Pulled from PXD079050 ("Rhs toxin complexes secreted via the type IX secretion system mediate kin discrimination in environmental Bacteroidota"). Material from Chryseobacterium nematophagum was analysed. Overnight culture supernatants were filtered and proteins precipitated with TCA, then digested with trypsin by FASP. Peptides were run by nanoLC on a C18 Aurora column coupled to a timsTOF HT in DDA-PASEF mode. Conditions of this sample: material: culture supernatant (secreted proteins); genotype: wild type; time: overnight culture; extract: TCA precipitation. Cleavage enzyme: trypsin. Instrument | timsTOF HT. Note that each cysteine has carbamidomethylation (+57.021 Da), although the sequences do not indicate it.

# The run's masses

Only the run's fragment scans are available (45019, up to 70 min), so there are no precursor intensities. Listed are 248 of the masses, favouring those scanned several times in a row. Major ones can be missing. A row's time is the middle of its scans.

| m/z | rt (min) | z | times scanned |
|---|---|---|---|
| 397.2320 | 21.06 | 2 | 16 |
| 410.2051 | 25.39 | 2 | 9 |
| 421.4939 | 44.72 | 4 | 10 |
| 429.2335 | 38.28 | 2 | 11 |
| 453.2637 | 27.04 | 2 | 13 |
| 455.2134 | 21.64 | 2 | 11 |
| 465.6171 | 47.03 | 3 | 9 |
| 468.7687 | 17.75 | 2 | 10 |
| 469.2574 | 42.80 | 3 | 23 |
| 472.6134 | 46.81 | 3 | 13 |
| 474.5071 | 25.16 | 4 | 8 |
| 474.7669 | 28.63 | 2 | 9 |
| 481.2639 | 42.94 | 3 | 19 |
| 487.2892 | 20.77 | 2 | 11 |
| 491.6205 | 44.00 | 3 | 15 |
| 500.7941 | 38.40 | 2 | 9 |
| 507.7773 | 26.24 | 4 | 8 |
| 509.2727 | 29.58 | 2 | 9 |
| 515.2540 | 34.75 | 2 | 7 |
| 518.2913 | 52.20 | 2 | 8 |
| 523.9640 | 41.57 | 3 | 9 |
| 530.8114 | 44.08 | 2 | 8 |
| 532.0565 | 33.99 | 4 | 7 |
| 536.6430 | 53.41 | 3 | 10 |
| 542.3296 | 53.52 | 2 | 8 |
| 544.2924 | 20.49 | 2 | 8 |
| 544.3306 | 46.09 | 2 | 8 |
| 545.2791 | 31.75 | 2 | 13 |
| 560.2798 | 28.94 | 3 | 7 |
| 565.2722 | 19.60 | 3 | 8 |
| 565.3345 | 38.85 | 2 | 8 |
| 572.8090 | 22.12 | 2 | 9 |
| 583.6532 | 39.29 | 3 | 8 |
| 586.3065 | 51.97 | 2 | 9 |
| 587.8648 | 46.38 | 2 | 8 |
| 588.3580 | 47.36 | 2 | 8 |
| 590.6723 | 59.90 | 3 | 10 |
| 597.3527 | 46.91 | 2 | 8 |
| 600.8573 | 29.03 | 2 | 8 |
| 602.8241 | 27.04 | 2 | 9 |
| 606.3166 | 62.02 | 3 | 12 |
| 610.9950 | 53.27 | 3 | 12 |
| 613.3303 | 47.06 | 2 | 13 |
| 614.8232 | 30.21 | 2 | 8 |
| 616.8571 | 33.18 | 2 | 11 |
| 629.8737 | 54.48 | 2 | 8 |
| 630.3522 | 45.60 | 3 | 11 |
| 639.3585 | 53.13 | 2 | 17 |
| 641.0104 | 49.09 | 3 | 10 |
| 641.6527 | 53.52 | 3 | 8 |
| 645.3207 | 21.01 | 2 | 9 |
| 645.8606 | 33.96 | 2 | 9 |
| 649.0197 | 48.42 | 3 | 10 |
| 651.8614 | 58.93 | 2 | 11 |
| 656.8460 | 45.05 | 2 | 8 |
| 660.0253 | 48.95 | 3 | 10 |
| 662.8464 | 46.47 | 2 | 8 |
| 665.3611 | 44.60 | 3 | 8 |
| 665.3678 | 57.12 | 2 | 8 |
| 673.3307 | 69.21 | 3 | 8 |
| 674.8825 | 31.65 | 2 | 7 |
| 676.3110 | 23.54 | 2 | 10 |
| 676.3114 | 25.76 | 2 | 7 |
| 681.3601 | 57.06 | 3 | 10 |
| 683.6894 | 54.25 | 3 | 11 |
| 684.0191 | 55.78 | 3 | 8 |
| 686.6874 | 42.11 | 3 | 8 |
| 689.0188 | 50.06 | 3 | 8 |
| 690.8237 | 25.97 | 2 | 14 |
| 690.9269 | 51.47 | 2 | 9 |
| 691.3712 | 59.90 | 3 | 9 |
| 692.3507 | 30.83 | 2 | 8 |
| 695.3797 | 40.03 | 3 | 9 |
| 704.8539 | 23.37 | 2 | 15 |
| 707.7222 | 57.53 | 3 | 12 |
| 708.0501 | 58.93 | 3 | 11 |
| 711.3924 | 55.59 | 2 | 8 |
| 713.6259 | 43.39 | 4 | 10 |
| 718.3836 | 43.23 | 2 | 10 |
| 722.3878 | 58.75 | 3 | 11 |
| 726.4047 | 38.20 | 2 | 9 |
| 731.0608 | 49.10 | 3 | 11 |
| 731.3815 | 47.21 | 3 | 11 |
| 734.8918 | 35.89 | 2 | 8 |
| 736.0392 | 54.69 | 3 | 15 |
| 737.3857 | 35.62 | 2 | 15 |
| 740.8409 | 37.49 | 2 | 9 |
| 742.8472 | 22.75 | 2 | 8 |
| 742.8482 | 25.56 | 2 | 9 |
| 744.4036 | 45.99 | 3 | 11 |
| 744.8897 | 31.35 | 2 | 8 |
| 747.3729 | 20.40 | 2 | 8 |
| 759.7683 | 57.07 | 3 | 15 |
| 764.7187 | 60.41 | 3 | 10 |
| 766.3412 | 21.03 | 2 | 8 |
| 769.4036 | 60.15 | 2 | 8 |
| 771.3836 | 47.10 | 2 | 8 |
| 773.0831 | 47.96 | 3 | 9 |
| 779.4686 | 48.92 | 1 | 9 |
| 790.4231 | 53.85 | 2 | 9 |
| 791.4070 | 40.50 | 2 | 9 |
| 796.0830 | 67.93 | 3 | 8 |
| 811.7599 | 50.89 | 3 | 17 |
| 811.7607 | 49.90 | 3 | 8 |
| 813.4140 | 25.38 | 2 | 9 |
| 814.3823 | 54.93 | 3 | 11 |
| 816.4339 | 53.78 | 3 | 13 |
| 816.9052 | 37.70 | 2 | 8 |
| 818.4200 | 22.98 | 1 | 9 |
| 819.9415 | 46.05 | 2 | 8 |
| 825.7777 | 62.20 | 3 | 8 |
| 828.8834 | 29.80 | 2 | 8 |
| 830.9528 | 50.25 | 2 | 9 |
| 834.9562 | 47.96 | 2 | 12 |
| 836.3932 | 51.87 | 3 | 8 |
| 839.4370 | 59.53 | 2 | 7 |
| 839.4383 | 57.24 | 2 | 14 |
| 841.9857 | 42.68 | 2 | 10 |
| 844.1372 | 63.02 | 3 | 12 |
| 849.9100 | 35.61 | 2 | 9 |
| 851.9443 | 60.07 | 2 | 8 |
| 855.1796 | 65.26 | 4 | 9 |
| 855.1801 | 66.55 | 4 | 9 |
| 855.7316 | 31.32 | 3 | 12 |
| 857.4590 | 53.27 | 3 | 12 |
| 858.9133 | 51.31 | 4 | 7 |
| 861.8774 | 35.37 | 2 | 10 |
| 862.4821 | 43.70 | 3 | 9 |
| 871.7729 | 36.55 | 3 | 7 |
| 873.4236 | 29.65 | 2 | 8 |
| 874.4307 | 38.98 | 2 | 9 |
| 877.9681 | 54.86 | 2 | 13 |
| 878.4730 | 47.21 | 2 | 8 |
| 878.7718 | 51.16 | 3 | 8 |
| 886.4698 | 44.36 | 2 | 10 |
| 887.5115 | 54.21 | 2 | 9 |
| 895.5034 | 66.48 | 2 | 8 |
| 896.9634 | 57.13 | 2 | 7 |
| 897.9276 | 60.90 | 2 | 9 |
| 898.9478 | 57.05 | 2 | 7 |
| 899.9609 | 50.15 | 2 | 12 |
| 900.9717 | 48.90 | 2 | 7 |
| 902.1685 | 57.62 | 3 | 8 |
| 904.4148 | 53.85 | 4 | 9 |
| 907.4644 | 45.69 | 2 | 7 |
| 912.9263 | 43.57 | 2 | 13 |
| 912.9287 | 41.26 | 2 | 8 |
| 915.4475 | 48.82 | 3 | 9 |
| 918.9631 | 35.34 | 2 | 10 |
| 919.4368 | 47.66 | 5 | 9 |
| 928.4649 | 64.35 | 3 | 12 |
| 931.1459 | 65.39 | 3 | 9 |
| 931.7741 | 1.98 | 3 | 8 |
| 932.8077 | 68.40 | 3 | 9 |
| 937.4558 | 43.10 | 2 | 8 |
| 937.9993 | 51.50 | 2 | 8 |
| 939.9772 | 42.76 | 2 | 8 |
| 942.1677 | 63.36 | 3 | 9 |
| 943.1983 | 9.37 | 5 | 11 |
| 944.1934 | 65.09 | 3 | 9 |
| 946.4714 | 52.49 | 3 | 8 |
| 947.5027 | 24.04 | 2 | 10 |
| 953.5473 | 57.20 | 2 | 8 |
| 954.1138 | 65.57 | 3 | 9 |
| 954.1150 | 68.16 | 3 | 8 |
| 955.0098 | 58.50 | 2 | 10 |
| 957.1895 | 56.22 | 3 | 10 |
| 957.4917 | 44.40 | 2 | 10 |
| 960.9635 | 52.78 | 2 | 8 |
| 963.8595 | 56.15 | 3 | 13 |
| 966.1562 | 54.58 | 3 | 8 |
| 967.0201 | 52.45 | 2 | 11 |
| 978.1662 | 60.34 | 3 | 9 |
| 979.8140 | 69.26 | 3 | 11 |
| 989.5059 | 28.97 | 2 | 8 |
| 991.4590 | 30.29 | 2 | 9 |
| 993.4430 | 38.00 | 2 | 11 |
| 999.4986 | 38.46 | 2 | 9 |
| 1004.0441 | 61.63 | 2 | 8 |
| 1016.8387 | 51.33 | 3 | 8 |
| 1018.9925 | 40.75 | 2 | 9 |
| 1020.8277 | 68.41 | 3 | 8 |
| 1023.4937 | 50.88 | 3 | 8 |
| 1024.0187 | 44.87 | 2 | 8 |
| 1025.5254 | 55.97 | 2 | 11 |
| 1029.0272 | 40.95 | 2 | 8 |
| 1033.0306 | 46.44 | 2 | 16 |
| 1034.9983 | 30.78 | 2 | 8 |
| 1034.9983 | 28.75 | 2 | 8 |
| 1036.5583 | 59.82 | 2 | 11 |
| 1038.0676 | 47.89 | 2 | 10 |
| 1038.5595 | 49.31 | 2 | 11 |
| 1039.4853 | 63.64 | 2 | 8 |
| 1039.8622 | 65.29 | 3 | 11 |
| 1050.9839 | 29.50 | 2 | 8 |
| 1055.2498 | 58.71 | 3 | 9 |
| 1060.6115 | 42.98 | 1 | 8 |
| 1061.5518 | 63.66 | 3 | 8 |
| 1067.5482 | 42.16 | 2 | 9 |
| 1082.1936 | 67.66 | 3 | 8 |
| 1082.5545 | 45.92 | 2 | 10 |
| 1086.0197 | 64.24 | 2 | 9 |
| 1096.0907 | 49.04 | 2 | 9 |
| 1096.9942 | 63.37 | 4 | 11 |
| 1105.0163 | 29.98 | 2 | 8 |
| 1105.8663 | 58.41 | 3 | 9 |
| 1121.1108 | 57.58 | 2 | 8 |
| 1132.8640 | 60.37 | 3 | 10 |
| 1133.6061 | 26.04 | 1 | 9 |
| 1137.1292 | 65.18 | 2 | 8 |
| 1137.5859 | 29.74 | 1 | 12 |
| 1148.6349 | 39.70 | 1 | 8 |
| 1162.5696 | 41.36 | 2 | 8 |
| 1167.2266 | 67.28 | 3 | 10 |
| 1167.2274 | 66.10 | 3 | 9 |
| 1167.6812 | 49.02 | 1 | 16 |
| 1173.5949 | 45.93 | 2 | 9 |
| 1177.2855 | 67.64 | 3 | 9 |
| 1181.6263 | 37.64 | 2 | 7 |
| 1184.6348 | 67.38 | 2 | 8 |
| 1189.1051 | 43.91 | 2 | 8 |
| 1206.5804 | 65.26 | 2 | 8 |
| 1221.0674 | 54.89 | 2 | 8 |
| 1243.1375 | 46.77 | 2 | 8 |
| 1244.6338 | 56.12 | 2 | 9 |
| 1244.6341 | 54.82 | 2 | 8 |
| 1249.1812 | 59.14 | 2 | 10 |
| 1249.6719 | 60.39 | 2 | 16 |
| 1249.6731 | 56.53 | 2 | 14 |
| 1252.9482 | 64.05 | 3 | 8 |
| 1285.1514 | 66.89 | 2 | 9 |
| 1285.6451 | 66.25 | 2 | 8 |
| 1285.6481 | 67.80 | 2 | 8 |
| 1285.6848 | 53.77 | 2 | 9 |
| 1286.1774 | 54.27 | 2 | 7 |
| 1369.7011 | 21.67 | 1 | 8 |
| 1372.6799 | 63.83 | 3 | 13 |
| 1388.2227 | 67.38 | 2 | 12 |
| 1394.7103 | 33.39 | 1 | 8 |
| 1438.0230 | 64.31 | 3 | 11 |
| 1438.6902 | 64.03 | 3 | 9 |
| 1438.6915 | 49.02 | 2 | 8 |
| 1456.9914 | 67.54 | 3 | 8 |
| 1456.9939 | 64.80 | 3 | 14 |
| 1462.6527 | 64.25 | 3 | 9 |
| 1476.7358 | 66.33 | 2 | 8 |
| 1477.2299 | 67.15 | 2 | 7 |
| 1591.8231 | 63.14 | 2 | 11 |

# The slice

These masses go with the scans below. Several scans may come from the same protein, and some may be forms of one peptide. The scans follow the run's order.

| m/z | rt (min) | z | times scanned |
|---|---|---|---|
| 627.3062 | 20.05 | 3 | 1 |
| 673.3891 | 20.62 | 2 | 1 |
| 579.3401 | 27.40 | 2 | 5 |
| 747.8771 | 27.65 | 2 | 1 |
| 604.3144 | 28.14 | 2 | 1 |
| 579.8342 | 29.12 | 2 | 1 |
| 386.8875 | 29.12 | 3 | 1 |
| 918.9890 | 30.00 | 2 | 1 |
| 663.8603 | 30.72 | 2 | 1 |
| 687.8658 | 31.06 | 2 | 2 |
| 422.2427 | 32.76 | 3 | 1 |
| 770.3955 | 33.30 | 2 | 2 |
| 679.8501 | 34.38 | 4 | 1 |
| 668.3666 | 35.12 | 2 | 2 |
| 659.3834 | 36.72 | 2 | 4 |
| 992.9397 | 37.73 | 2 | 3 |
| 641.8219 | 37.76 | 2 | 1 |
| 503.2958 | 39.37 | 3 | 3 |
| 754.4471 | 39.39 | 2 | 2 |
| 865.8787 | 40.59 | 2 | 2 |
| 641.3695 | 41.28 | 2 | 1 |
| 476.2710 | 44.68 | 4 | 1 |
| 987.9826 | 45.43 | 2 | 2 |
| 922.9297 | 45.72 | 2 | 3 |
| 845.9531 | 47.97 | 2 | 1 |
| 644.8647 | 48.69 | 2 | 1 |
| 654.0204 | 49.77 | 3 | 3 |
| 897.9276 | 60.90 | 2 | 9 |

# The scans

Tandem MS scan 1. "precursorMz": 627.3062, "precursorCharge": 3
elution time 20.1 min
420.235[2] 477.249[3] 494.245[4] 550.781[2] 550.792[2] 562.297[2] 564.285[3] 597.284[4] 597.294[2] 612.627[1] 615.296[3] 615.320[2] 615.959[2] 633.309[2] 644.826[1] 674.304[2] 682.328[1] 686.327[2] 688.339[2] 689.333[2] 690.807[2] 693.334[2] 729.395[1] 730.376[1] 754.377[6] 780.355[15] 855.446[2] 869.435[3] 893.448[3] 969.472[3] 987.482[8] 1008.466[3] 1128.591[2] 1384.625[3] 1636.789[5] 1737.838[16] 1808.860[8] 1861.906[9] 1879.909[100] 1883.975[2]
Fragment ions:
y4: 420.235
y5 +G: 477.249
y6 +S: 564.285
y7 +E: 693.334
y8 +S: 780.355
y9 +I: 893.448
y10 +D: 1008.466
y12 2+ +GK: 597.294
y15 2+ +KDA: 754.377
y16 +E: 1636.789
y17 +T: 1737.838
y17 2+: 869.435
y18 +A: 1808.860
b10: 987.482
b10 2+: 494.245
b11 2+ +I: 550.781
b10-H2O: 969.472
prec: 1879.909
Proposed sequence: AATEKDAGKDISESGAMAK
Reliability: high, 99%

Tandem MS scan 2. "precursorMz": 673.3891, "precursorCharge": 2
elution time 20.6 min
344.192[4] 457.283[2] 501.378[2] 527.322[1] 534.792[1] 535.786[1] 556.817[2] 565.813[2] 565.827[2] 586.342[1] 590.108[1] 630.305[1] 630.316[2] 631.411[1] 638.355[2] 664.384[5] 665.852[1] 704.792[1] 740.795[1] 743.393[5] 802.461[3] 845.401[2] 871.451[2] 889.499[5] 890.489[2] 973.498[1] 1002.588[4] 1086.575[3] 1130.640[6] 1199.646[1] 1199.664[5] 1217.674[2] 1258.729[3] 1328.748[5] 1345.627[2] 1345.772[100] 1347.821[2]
Fragment ions:
y4: 501.378
y7 +EGD: 802.461
y8 +S: 889.499
y9 +L: 1002.588
y10 +Q: 1130.640
y10 2+: 565.827
y11 +K: 1258.729
b3 +SKQ: 344.192
b4 +L: 457.283
b8: 845.401
b9 +K: 973.498
b10 +I: 1086.575
b11 +L: 1199.664
y10-H2O 2+: 556.817
b10-H2O 2+: 534.792
prec-H2O 2+: 664.384
prec: 1345.772
Proposed sequence: SKQLSEGDKILK
Reliability: high, 99%

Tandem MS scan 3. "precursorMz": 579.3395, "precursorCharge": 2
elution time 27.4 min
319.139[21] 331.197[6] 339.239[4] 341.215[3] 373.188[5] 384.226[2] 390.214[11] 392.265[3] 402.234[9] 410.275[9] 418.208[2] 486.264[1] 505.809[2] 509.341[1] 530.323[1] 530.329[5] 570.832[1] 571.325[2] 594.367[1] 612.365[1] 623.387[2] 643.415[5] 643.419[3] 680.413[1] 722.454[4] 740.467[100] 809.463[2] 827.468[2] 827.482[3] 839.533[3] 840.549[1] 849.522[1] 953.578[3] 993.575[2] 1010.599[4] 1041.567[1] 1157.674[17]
Fragment ions:
y3 +PSK: 331.197
y4 +A: 402.234
y5 +K: 530.329
y6 +L: 643.415
y7 +P: 740.467
y8 +V: 839.533
y9 +N: 953.578
y10 +G: 1010.599
b3 +FGN: 319.139
b4 +V: 418.208
b8: 827.482
y4-H2O: 384.226
y7-H2O: 722.454
y10-NH3: 993.575
b8-H2O: 809.463
a4: 390.214
prec: 1157.674
int PLK: 339.239
int PLKA: 410.275
Proposed sequence: FGNVPLKAPSK
Reliability: high, 99%

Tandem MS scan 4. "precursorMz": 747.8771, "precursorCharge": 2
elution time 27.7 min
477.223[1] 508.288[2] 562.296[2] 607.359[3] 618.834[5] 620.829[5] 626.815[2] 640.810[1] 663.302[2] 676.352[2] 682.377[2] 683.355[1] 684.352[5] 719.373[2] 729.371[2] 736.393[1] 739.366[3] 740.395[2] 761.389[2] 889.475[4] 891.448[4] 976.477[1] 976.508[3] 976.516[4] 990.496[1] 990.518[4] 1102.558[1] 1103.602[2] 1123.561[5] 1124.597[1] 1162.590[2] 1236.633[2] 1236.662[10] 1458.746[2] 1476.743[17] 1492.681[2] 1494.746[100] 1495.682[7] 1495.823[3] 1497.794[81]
Fragment ions:
y6: 719.373
y8 +GI: 889.475
y9 +S: 976.508
y10 2+ +F: 562.296
y11 +I: 1236.662
y11 2+: 618.834
y12 2+ +E: 683.355
b6: 663.302
prec-NH3 2+: 739.366
prec: 1494.746
Proposed sequence: EEIFSGIKNNSEK
Reliability: fairly high, 90%

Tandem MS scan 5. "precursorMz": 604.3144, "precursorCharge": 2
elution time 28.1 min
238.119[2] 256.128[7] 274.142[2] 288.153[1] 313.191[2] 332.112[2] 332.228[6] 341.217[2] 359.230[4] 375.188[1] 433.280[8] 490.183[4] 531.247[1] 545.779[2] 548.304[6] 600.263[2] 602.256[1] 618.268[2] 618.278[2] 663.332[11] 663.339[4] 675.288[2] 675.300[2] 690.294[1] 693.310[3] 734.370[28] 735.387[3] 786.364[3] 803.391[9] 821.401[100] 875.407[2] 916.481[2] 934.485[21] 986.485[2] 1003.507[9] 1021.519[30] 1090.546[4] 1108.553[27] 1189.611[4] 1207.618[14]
Fragment ions:
y7: 821.401
y8 +I: 934.485
y9 +S: 1021.519
y10 +S: 1108.553
b3 +VSS: 274.142
y7-H2O: 803.391
y8-H2O: 916.481
y9-H2O: 1003.507
y10-H2O: 1090.546
y10-H2O 2+: 545.779
b3-H2O: 256.128
prec: 1207.618
int SSI: 288.153
Proposed sequence: VSSIRSVGSCR
Reliability: fairly high, 85%

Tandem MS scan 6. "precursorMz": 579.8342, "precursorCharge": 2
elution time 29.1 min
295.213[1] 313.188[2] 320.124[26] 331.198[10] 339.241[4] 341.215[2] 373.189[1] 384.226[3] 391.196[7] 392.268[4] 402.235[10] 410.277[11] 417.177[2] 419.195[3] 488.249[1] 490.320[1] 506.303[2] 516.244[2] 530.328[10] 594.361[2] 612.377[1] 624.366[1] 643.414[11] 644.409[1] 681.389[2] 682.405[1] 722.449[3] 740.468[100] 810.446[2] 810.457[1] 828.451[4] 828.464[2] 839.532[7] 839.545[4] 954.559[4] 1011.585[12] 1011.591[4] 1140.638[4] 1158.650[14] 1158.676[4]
Against scan 3, the neutral mass is about 0.99 Da heavier. Shared peaks include that scan's y3, y4, y5, y6, y7 and y8. Shifted by that mass: that scan's b3 to 320.124, b4 to 419.195, b8 to 828.464, y9 to 954.559, y10 to 1011.585.
Fragment ions:
y3 +PSK: 331.198
y4 +A: 402.235
y5 +K: 530.328
y6 +L: 643.414
y7 +P: 740.468
y8 +V: 839.532
y9 +N(deam): 954.559
y10 +G: 1011.585
y10 2+: 506.303
b3 +FGN(deam): 320.124
b4 +V: 419.195
b5 +P: 516.244
b8 +LKA: 828.464
y3-H2O: 313.188
y4-H2O: 384.226
y7-H2O: 722.449
b8-H2O: 810.446
a4: 391.196
a5: 488.249
prec: 1158.650
int PLK: 339.241
int PLKA: 410.277
int PLKAPS: 594.361
Proposed sequence: FGN(deam)VPLKAPSK
Reliability: high, 99%

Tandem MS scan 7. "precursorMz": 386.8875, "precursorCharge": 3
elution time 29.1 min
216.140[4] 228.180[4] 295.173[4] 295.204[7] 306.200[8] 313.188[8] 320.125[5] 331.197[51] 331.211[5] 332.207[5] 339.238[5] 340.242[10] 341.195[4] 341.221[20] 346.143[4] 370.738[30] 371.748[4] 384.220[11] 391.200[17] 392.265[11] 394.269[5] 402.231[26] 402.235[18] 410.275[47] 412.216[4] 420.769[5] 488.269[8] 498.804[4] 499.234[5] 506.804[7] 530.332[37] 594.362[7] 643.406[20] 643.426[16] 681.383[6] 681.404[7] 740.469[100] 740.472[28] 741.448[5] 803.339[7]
Same neutral mass as scan 6, at another charge and at about the same time. Shared peaks include that scan's b3, y3, y4, y5 and y7.
Fragment ions:
y3 +PSK: 331.197
y4 +A: 402.235
y5 +K: 530.332
y7 +PL: 740.469
y7 2+: 370.738
b3 +FGN(deam): 320.125
y3-H2O: 313.188
y4-H2O: 384.220
int PLK: 339.238
int PLKA: 410.275
int PLKAPS: 594.362
Proposed sequence: FGN(deam)VPLKAPSK
Reliability: fairly high, 95%

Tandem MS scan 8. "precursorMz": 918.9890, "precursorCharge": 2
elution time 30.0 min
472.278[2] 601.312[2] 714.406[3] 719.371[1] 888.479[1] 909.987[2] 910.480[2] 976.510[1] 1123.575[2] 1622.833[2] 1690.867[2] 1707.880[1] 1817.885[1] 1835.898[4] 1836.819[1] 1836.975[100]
Fragment ions:
y6: 719.371
y9 +SGI: 976.510
y10 +F: 1123.575
y14: 1622.833
b4: 472.278
b6 +EI: 714.406
b15: 1690.867
prec-H2O 2+: 909.987
prec-NH3 2+: 910.480
prec: 1836.975
Proposed sequence: LTKEEIFSGIKNNSEK
Reliability: fairly high, 90%

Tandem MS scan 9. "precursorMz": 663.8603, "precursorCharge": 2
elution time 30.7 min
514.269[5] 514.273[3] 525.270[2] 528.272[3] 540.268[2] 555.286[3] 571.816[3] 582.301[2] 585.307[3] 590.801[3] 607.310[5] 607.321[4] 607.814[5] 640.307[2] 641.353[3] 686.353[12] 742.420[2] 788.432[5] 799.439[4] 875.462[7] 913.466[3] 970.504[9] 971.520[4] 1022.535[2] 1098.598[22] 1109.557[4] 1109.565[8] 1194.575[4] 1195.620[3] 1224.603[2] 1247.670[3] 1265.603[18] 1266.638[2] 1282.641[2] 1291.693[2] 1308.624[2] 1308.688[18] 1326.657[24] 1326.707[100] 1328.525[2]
Fragment ions:
y4: 514.269
y5 +A: 585.307
y6 +T: 686.353
y7 +I: 799.439
y8 +N: 913.466
y9 +G: 970.504
y10 +K: 1098.598
y11 2+ +D: 607.310
b5: 528.272
b6 +I: 641.353
b7 +T: 742.420
b11 2+: 590.801
y11-H2O: 1195.620
b11-NH3 2+: 582.301
prec: 1326.707
y11 2+ 13C: 607.814
Proposed sequence: LDKGNITAGFYK
Reliability: high, 99%

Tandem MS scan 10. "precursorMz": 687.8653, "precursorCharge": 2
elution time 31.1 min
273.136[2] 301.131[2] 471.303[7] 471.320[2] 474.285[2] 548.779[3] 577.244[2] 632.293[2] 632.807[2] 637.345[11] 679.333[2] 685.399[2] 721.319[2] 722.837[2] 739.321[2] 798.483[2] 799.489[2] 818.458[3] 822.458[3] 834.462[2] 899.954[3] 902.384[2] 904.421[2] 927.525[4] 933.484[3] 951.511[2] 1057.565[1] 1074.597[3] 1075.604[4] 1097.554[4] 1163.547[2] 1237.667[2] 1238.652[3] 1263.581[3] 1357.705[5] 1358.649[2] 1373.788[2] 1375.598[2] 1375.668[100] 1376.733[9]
Fragment ions:
y4: 471.303
y6 +VD: 685.399
y7 +L: 798.483
y8 +E: 927.525
y9 +F: 1074.597
y10 +Y: 1237.667
b2 +HY: 301.131
b4 +FE: 577.244
b7 +LVD: 904.421
y9-NH3: 1057.565
a2: 273.136
y7 13C: 799.489
y9 13C: 1075.604
Proposed sequence: HYFELVDPAKR
Reliability: fairly high, 90%

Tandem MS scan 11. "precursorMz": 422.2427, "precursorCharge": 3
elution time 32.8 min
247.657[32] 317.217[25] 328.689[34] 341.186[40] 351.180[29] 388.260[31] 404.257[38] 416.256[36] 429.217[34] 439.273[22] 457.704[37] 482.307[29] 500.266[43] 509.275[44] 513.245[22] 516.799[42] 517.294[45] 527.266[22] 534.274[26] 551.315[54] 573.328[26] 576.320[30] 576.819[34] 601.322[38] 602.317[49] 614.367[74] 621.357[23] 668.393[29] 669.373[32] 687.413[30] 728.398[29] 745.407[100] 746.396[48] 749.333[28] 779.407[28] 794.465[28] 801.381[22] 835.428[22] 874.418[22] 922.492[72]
Fragment ions:
y3 +GIK: 317.217
y4 +S: 404.257
y5 +F: 551.315
y8 +EEI: 922.492
y10 2+ +TK: 576.320
b5: 601.322
y9-H2O 2+: 516.799
a5: 573.328
y10 2+ 13C: 576.819
Proposed sequence: LTKEEIFSGIK
Reliability: high, 99%

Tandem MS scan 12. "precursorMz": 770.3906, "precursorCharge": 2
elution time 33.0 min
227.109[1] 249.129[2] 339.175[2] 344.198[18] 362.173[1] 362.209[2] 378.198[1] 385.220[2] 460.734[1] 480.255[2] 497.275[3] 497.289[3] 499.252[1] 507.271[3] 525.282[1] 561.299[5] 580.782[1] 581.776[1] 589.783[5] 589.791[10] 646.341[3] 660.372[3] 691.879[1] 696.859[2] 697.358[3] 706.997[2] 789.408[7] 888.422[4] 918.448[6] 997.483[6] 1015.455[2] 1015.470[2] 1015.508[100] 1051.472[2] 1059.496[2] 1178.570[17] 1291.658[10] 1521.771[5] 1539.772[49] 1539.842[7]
Fragment ions:
y4: 561.299
y5 +V: 660.372
y6 +E: 789.408
y7 +E: 918.448
y8 +P: 1015.508
y9 +Y: 1178.570
y9 2+: 589.791
y10 +I: 1291.658
y10 2+: 646.341
y11 2+ +T: 696.859
b3 +FTI: 362.209
y8-H2O: 997.483
y8-H2O 2+: 499.252
y9-H2O 2+: 580.782
b3-H2O: 344.198
prec: 1539.772
int VER: 385.220
Proposed sequence: FTIYPEEVEREK
Reliability: high, 99%

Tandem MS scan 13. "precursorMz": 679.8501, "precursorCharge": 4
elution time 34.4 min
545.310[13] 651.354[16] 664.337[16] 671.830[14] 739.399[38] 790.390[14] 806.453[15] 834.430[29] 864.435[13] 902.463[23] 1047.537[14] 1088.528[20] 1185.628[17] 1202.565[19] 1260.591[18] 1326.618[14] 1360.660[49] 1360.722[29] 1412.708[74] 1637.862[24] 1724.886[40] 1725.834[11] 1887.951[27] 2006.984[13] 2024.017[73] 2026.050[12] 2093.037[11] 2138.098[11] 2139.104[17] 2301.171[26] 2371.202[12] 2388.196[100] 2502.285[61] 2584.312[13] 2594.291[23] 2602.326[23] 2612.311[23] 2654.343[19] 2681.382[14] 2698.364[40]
Fragment ions:
y6: 739.399
y7 +Y: 902.463
y9 +DA: 1088.528
y10 +N: 1202.565
y12 +PI: 1412.708
y14 +PK: 1637.862
y15 +S: 1724.886
y16 +Y: 1887.951
y18 +LH: 2138.098
y19 +Y: 2301.171
y20 +S: 2388.196
y21 3+ +L: 834.430
y22 +T: 2602.326
y17-H2O: 2006.984
y22-H2O: 2584.312
y18 13C: 2139.104
Proposed sequence: NTLSYLHYSPKPINDAYSKDVYK
Reliability: high, 99%

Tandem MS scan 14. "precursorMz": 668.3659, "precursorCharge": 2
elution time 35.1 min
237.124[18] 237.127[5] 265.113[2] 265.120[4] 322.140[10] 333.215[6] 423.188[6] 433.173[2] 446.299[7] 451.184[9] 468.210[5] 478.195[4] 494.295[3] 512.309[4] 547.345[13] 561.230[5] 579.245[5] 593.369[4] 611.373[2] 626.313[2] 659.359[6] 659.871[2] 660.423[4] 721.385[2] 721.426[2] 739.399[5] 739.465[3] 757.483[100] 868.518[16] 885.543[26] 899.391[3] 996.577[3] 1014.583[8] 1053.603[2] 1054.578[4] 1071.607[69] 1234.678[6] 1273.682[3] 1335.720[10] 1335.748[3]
Fragment ions:
y3 +SVK: 333.215
y4 +L: 446.299
y5 +T: 547.345
y6 +L: 660.423
y7 +P: 757.483
y8 +Q: 885.543
y9 +E: 1014.583
y10 +G: 1071.607
y11 +Y: 1234.678
b2 +TY: 265.120
b3 +G: 322.140
b4 +E: 451.184
b5 +Q: 579.245
y7-H2O: 739.465
y8-NH3: 868.518
y9-H2O: 996.577
y10-H2O: 1053.603
y10-NH3: 1054.578
b4-H2O: 433.173
b5-H2O: 561.230
a2: 237.124
a4: 423.188
prec-H2O 2+: 659.359
prec: 1335.720
int YGEQ: 478.195
int PLTLS: 512.309
int PLTLSV: 611.373
Proposed sequence: TYGEQPLTLSVK
Reliability: high, 99%

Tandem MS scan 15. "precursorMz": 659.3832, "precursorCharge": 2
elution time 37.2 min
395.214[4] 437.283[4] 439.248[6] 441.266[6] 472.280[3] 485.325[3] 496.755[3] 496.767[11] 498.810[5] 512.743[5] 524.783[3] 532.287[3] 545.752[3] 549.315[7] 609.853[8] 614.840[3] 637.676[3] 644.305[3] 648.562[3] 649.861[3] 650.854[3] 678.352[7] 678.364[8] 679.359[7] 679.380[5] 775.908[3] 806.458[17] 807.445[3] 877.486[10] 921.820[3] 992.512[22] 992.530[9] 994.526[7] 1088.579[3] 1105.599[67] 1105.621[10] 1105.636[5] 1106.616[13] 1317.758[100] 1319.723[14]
Fragment ions:
y4: 549.315
y5 +E: 678.352
y6 +K: 806.458
y7 +A: 877.486
y7 2+: 439.248
y8 +D: 992.512
y8 2+: 496.767
y9 +L: 1105.599
y10 2+ +I: 609.853
b4: 441.266
y4-NH3: 532.287
y6-NH3 2+: 395.214
y9-NH3: 1088.579
prec-NH3 2+: 650.854
prec: 1317.758
Proposed sequence: VILDAKENIFR
Reliability: high, 99%

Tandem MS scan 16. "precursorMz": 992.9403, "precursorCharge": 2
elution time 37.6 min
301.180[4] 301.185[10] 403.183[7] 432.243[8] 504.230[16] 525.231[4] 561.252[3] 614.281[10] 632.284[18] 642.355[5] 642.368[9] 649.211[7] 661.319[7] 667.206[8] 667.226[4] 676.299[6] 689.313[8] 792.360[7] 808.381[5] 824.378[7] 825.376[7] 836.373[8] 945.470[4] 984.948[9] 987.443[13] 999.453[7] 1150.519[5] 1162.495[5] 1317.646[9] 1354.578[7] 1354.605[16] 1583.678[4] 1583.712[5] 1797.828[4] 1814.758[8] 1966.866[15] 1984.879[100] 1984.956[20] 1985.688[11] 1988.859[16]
Fragment ions:
y4: 432.243
y6 +DN: 661.319
y7 +Y: 824.378
y8 +Y: 987.443
y9 +Y: 1150.519
y11 +GF: 1354.605
b7-NH3: 614.281
y7 13C: 825.376
Proposed sequence: TSNISGAGFYYYDNPTSK
Reliability: fairly high, 90%

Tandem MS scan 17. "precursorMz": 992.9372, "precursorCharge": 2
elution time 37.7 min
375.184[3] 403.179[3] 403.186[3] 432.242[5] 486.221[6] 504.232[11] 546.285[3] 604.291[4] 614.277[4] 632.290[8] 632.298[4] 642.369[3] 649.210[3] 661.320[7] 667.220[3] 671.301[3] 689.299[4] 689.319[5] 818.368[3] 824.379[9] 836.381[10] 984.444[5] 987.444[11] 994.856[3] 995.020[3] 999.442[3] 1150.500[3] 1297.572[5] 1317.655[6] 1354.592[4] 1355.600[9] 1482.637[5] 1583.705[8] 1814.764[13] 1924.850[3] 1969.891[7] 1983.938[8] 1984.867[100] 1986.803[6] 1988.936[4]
Same precursor as scan 16 and at about the same time. The peaks in common include that scan's y4, y6, y7, y8, y9 and y11.
Fragment ions:
y4: 432.242
y5 +N: 546.285
y6 +D: 661.320
y7 +Y: 824.379
y8 +Y: 987.444
y9 +Y: 1150.500
y10 +F: 1297.572
y11 +G: 1354.592
y13 +GA: 1482.637
b5-NH3: 486.221
b7-NH3: 614.277
b8-NH3: 671.301
b9-NH3: 818.368
prec-NH3 2+: 984.444
Proposed sequence: TSNISGAGFYYYDNPTSK
Reliability: fairly high, 90%

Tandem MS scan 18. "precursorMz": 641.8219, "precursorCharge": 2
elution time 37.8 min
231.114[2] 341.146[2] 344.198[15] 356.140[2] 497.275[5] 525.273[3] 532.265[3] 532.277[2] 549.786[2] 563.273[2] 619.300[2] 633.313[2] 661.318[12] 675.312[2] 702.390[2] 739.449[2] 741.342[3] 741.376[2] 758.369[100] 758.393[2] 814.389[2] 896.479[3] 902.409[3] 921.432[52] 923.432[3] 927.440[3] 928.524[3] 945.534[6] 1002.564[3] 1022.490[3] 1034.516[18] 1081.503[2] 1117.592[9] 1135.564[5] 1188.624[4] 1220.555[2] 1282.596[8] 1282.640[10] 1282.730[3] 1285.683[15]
Against scan 12, the neutral mass is about 257.14 Da lighter. Moved by the same mass: that scan's y6 to 532.277 (y4 here), y7 to 661.318 (y5 here), y8 to 758.369 (y6 here), y9 to 921.432 (y7 here), y10 to 1034.516 (y8 here).
Fragment ions:
y4: 532.277
y5 +E: 661.318
y6 +P: 758.369
y7 +Y: 921.432
y8 +I: 1034.516
y9 +T: 1135.564
b4: 525.273
y6-NH3: 741.342
b2-H2O: 231.114
b3-H2O: 344.198
a4: 497.275
prec-NH3 2+: 633.313
prec: 1282.640
Proposed sequence: FTIYPEEVER
Reliability: high, 99%

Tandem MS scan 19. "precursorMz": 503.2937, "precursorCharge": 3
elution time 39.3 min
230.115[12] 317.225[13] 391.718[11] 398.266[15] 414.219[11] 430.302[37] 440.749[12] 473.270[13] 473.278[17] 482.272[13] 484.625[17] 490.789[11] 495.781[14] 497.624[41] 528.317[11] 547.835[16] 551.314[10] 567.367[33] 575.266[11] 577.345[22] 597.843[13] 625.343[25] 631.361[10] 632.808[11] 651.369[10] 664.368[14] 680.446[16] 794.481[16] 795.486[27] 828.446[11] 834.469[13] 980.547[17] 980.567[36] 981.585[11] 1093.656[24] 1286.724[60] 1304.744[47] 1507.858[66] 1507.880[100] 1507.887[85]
Fragment ions:
y4: 430.302
y5 +H: 567.367
y6 +L: 680.446
y7 +N: 794.481
y8 +W: 980.567
y8 2+: 490.789
y9 +L: 1093.656
y10 2+ +T: 597.843
b5: 528.317
b7 +WN: 828.446
y8-NH3 2+: 482.272
y11-H2O: 1304.744
prec-NH3 3+: 497.624
prec: 1507.880
Proposed sequence: GKQTLWNLHLGIK
Reliability: high, 99%

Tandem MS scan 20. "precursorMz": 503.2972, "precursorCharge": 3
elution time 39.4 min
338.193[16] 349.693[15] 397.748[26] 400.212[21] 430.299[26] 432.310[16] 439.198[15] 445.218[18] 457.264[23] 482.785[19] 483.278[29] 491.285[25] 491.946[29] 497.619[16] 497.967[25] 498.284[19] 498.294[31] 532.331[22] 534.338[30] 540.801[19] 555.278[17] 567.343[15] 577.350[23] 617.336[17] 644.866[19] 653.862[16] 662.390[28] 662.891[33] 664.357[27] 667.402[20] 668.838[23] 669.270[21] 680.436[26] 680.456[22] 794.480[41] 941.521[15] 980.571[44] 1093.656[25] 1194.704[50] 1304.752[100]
The same precursor as scan 19 and at about the same time. Recurring here: that scan's y4, y6, y7, y8 and y9.
Fragment ions:
y4: 430.299
y6 +LH: 680.436
y7 +N: 794.480
y7 2+: 397.748
y8 +W: 980.571
y9 +L: 1093.656
y10 +T: 1194.704
b8: 941.521
y11-H2O: 1304.752
prec-NH3 3+: 497.619
Proposed sequence: GKQTLWNLHLGIK
Reliability: high, 99%

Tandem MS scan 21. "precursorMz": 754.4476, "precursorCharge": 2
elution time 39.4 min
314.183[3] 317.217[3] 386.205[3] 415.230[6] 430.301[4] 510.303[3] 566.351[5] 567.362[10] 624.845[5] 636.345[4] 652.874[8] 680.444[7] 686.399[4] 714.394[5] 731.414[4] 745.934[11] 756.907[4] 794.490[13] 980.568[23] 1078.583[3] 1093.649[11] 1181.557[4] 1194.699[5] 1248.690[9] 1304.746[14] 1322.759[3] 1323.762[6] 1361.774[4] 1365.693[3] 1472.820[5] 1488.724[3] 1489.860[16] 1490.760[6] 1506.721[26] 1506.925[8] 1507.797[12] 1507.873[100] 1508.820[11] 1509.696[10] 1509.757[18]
Same neutral mass as scan 20, in a different charge state and at about the same time. Recurring here: scan 20's y4, y6, y7, y8, y9 and y10.
Fragment ions:
y3 +GIK: 317.217
y4 +L: 430.301
y5 +H: 567.362
y6 +L: 680.444
y7 +N: 794.490
y8 +W: 980.568
y9 +L: 1093.649
y10 +T: 1194.699
y11 +Q: 1322.759
b3 +GKQ: 314.183
b4 +T: 415.230
b6 +LW: 714.394
b9 +NLH: 1078.583
b11 +LG: 1248.690
b11 2+: 624.845
b12 +I: 1361.774
y11-H2O: 1304.746
y11-H2O 2+: 652.874
b5-H2O: 510.303
a6: 686.399
prec-NH3 2+: 745.934
prec: 1507.873
Proposed sequence: GKQTLWNLHLGIK
Reliability: high, 99%

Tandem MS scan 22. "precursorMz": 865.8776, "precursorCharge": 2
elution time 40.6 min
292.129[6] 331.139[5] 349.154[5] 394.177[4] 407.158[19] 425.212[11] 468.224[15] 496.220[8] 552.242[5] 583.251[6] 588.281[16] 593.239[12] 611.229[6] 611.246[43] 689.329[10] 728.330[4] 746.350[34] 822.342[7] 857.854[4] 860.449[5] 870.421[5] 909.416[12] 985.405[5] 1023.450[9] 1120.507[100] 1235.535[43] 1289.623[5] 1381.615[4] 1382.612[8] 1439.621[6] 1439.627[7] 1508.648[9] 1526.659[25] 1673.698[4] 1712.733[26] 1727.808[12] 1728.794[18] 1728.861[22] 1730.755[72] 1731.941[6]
Fragment ions:
y3 +SYR: 425.212
y4 +Y: 588.281
y5 +T: 689.329
y6 +G: 746.350
y7 +Y: 909.416
y8 +N: 1023.450
y9 +P: 1120.507
y10 +D: 1235.535
y11 +F: 1382.612
y12 +G: 1439.621
y13 +S: 1526.659
y14 +F: 1673.698
b3 +GFS: 292.129
b4 +G: 349.154
b5 +F: 496.220
b6 +D: 611.246
b8 +PN: 822.342
b9 +Y: 985.405
y6-H2O: 728.330
y9-NH3 2+: 552.242
y13-H2O: 1508.648
b4-H2O: 331.139
b6-H2O: 593.239
a5: 468.224
a6: 583.251
prec: 1730.755
int SGFD: 407.158
Proposed sequence: GFSGFDPNYGTYSYR
Reliability: high, 99%

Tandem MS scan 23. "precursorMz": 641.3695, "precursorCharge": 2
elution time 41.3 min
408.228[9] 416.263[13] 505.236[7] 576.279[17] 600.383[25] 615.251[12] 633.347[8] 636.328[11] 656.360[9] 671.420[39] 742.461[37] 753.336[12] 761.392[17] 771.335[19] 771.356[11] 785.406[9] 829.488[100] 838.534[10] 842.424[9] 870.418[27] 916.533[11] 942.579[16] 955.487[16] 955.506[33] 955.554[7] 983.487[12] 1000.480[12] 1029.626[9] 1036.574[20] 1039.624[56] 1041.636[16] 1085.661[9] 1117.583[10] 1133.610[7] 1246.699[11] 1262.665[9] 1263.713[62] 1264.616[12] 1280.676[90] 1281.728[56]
Fragment ions:
y3 +LQR: 416.263
y5 +AL: 600.383
y6 +A: 671.420
y7 +A: 742.461
y8 +S: 829.488
y9 +I: 942.579
y10 +P: 1039.624
prec: 1281.728
Proposed sequence: QNPISAAALLQR
Reliability: high, 99%

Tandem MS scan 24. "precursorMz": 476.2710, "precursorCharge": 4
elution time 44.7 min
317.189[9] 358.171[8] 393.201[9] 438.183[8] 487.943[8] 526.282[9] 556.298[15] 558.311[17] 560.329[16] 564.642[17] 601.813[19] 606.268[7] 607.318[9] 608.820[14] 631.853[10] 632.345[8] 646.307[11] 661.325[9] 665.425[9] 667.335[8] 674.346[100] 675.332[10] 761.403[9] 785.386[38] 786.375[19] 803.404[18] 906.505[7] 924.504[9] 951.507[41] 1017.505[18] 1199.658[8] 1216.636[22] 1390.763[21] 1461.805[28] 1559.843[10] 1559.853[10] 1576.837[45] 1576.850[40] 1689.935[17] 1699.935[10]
Compared with scan 15, this peptide measures about 584.30 Da heavier. Shifted by that mass: that scan's y6 to 1390.763 (y11 here), y7 to 1461.805 (y12 here), y8 to 1576.837 (y13 here), y9 to 1689.935 (y14 here).
Fragment ions:
y7: 906.505
y10 2+ +ENI: 631.853
y11 +K: 1390.763
y12 +A: 1461.805
y12 3+: 487.943
y13 +D: 1576.837
y13 3+: 526.282
y14 +L: 1689.935
y9-H2O 2+: 558.311
Proposed sequence: VILDAKENIFRDIEVK
Reliability: fairly high, 90%

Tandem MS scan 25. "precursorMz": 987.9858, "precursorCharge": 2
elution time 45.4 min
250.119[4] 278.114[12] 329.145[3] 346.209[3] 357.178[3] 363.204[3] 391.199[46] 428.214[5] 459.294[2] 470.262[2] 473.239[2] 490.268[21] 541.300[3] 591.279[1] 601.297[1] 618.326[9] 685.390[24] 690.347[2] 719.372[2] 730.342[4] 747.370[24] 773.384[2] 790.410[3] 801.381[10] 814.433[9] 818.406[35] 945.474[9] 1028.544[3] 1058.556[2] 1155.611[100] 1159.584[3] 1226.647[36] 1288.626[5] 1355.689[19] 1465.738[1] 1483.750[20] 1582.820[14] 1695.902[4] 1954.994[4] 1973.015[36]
Fragment ions: none
Proposed sequence: unidentified
Seems to contain ions of: NYIVQEAPIMEPELQAK, 2+, precursor 987.01. Ions: b2 278.114, y3 346.209, b3 391.199, y4 459.294, b4 490.268, b5 618.326, y6 685.390, b6 747.370, y7 814.433, b7 818.406, y8 945.474, b9 1028.544, y9 1058.556, y10 1155.611, b10 1159.584, y11 1226.647, b11 1288.626, y12 1355.689, y13 1483.750, y14 1582.820, y15 1695.902

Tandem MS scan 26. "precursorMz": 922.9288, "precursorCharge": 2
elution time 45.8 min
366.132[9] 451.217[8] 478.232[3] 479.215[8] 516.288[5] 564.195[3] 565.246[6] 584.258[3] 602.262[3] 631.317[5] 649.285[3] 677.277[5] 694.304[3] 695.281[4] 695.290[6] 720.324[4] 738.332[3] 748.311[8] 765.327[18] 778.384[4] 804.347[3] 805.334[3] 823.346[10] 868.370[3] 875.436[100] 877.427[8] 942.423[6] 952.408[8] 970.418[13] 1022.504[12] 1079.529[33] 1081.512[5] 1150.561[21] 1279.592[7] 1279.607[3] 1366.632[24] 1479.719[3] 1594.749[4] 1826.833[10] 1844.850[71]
Fragment ions:
y4: 516.288
y5 +D: 631.317
y6 +F: 778.384
y7 +P: 875.436
y8 +F: 1022.504
y9 +G: 1079.529
y10 +A: 1150.561
y11 +E: 1279.607
y12 +S: 1366.632
y13 +I: 1479.719
b4: 478.232
b6 +SE: 694.304
b6-NH3: 677.277
b7-NH3: 748.311
b8-H2O: 804.347
b8-NH3: 805.334
b9-NH3: 952.408
Proposed sequence: YSNISEAGFPFDNNIR as its M+1 isotope
Reliability: fairly high, 90%

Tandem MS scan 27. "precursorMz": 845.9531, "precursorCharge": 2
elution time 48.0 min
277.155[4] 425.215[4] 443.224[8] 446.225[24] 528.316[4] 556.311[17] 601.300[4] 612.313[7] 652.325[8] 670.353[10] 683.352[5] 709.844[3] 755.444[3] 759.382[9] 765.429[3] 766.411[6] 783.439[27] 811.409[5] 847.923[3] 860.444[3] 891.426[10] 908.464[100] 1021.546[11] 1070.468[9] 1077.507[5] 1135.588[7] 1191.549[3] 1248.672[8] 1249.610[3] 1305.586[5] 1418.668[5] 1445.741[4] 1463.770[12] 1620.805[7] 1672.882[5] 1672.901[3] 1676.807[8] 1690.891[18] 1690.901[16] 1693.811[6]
Fragment ions:
y6: 612.313
y7 +A: 683.352
y8 +Q: 811.409
y9 +P: 908.464
y10 +I: 1021.546
y11 +N: 1135.588
y12 +L: 1248.672
y14 +SQ: 1463.770
b4: 443.224
b5 +L: 556.311
b6 +N: 670.353
b7 +I: 783.439
y2-NH3: 277.155
y9-NH3: 891.426
y9-NH3 2+: 446.225
y14-H2O: 1445.741
b4-H2O: 425.215
b7-H2O: 765.429
b7-NH3: 766.411
a5: 528.316
a7: 755.444
prec: 1690.891
Proposed sequence: NISQLNIPQAGGGFFK
Reliability: high, 99%

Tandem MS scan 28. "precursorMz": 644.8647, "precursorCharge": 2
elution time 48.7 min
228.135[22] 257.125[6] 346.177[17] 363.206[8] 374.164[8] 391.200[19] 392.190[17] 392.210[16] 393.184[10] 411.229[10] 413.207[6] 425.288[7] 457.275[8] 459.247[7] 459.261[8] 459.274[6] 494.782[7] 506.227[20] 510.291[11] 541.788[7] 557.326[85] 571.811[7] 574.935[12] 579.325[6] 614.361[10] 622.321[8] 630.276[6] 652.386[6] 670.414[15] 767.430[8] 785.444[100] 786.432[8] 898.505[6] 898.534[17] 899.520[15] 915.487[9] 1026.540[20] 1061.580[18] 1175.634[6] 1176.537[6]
Fragment ions:
y5: 557.326
y6 +I: 670.414
y7 +D: 785.444
y8 +L: 898.534
y9 +Y: 1061.580
y10 +N: 1175.634
b2 +LN: 228.135
b3 +Y: 391.200
y7-H2O: 767.430
a3: 363.206
int PALE: 411.229
int NYLD: 506.227
Proposed sequence: LNYLDIPALEK
Reliability: high, 99%

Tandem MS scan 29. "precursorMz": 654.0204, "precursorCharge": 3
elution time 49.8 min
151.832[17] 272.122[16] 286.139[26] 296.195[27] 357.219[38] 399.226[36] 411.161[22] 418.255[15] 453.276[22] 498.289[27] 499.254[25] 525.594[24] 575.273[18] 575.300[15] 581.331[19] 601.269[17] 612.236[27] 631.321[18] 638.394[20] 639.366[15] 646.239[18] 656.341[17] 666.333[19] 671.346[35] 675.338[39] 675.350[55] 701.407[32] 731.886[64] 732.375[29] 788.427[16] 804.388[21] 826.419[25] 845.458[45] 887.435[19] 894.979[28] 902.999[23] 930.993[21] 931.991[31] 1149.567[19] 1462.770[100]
Fragment ions:
y10: 1149.567
y10 2+: 575.273
y12 2+ +SL: 675.338
y13 +I: 1462.770
y13 2+: 731.886
y14 2+ +I: 788.427
y17 2+ +GDL: 930.993
b3 +VGD: 272.122
b5 +LI: 498.289
y12-H2O 2+: 666.333
int GDL: 286.139
int GDLI: 399.226
Proposed sequence: VGDLIISLMDSNNKDVVK
Reliability: fairly high, 90%

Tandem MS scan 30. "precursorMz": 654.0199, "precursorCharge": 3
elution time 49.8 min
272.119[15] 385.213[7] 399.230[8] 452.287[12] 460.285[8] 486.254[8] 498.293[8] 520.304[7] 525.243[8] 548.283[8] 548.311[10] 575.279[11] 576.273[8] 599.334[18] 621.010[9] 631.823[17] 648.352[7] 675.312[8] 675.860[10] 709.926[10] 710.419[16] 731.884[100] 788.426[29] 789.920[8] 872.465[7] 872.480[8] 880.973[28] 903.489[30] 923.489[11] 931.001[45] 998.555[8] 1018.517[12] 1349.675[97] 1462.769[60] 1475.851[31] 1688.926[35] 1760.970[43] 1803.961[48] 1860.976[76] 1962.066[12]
Same precursor as scan 29 and at about the same time. Recurring here: scan 29's b5, y10 2+, y13, y13 2+, y14 2+ and y17 2+.
Fragment ions:
y8: 903.489
y9 +D: 1018.517
y10 2+ +M: 575.279
y11 2+ +L: 631.823
y12 +S: 1349.675
y13 +I: 1462.769
y13 2+: 731.884
y14 2+ +I: 788.426
y15 +L: 1688.926
y16 +D: 1803.961
y17 +G: 1860.976
y17 2+: 931.001
b4: 385.213
b5 +I: 498.293
prec-NH3 3+: 648.352
Proposed sequence: VGDLIISLMDSNNKDVVK
Reliability: high, 99%

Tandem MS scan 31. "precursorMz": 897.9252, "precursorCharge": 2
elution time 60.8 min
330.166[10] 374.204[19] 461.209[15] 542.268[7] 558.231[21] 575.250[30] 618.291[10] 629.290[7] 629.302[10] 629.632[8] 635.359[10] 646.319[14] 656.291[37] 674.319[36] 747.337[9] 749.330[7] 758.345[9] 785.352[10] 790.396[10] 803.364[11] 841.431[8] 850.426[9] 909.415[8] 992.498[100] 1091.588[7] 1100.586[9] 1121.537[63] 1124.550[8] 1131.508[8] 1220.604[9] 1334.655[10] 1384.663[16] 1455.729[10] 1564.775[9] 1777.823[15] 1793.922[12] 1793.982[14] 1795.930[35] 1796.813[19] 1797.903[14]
Fragment ions:
y5: 635.359
y8 +PME: 992.498
y9 +E: 1121.537
y10 +V: 1220.604
y11 +N: 1334.655
b3 +TDL: 330.166
b4 +M: 461.209
b5 +N: 575.250
b6 +V: 674.319
b7 +E: 803.364
b5-NH3: 558.231
b7-H2O: 785.352
a6: 646.319
Proposed sequence: TDLMNVEPMEFIMPK
Reliability: fairly high, 90%

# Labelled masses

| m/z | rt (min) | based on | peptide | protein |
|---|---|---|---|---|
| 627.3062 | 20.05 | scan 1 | AATEKDAGKDISESGAMAK | Cyclohex-1-ene-1-carbonyl-CoA dehydrogenase (A0A3M7LAQ8) |
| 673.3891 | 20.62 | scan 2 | SKQLSEGDKILK | Tail-specific protease (A0A3M7LF46) |
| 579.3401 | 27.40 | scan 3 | FGNVPLKAPSK | Plasmid pRiA4b Orf3-like domain-containing protein (A0A3M7L9I8) |
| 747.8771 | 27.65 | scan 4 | EEIFSGIKNNSEK | Damage-inducible protein DinB (A0A3M7L8Y2) |
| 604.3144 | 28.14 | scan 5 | VSSIRSVGSCR | - |
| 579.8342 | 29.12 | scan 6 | FGN(deam)VPLKAPSK | Plasmid pRiA4b Orf3-like domain-containing protein (A0A3M7L9I8) |
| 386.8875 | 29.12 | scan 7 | FGN(deam)VPLKAPSK | Plasmid pRiA4b Orf3-like domain-containing protein (A0A3M7L9I8) |
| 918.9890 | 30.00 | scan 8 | LTKEEIFSGIKNNSEK | Damage-inducible protein DinB (A0A3M7L8Y2) |
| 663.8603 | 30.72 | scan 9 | LDKGNITAGFYK | TonB-dependent receptor (A0A3M7L656) |
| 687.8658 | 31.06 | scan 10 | HYFELVDPAKR | Tail-specific protease (A0A3M7LF46) |
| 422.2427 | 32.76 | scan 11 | LTKEEIFSGIK | Damage-inducible protein DinB (A0A3M7L8Y2) |
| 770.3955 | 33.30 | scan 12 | FTIYPEEVEREK | Tail-specific protease (A0A3M7LF46) |
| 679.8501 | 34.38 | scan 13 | NTLSYLHYSPKPINDAYSKDVYK | Tail-specific protease (A0A3M7LF46) |
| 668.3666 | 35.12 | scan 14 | TYGEQPLTLSVK | dnaN |
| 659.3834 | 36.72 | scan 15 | VILDAKENIFR | Plasmid pRiA4b Orf3-like domain-containing protein (A0A3M7L9I8) |
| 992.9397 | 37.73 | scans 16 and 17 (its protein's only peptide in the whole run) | TSNISGAGFYYYDNPTSK | T9SS C-terminal target domain-containing protein (A0A3M7TDS1) (rests on one peptide) |
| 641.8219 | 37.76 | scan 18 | FTIYPEEVER | Tail-specific protease (A0A3M7LF46) |
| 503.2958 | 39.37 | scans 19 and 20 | GKQTLWNLHLGIK | Plasmid pRiA4b Orf3-like domain-containing protein (A0A3M7L9I8) |
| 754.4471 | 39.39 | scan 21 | GKQTLWNLHLGIK | Plasmid pRiA4b Orf3-like domain-containing protein (A0A3M7L9I8) |
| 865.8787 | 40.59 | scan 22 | GFSGFDPNYGTYSYR | TonB-dependent receptor (A0A3M7L656) |
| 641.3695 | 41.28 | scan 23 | QNPISAAALLQR | TonB-dependent receptor (A0A3M7L656) |
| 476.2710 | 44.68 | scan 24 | VILDAKENIFRDIEVK | Plasmid pRiA4b Orf3-like domain-containing protein (A0A3M7L9I8) |
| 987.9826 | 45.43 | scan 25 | unknown | - |
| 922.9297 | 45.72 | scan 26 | YSNISEAGFPFDNNIR as its M+1 isotope | Right-handed parallel beta-helix repeat-containing protein (A0A3M7L648) |
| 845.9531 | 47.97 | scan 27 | NISQLNIPQAGGGFFK | TonB-dependent receptor (A0A3M7L656) |
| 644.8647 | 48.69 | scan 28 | LNYLDIPALEK | Tail-specific protease (A0A3M7LF46) |
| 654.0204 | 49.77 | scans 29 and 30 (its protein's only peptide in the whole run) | VGDLIISLMDSNNKDVVK | Uncharacterized protein (A0A3M7L9Q6) (rests on one peptide) |
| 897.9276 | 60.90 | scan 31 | TDLMNVEPMEFIMPK | dnaN |

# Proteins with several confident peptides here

- Scans 2, 10, 12, 13, 18 and 28: 6 peptides of Tail-specific protease (D1632_02190, A0A3M7LF46). These scans cover residues 42-75, 296-307, 588-598 and 662-673 of its 709 residues.
- Scans 3, 6, 7, 15, 19, 20, 21 and 24: 4 peptides of Plasmid pRiA4b Orf3-like domain-containing protein (D1632_07360, A0A3M7L9I8). These scans cover residues 7-35 and 126-136 of its 197 residues.
- Scans 4, 8 and 11: 3 peptides of Damage-inducible protein DinB (D1632_17015, A0A3M7L8Y2). These scans cover residues 77-92 of its 172 residues.
- Scans 9, 22, 23 and 27: 4 peptides of TonB-dependent receptor (D1632_16380, A0A3M7L656). These scans cover residues 67-78, 270-300 and 408-419 of its 809 residues.
- Scans 14 and 31: 2 peptides of Beta sliding clamp (dnaN, A0A3M7TGK3). These scans cover residues 80-91 and 187-201 of its 376 residues.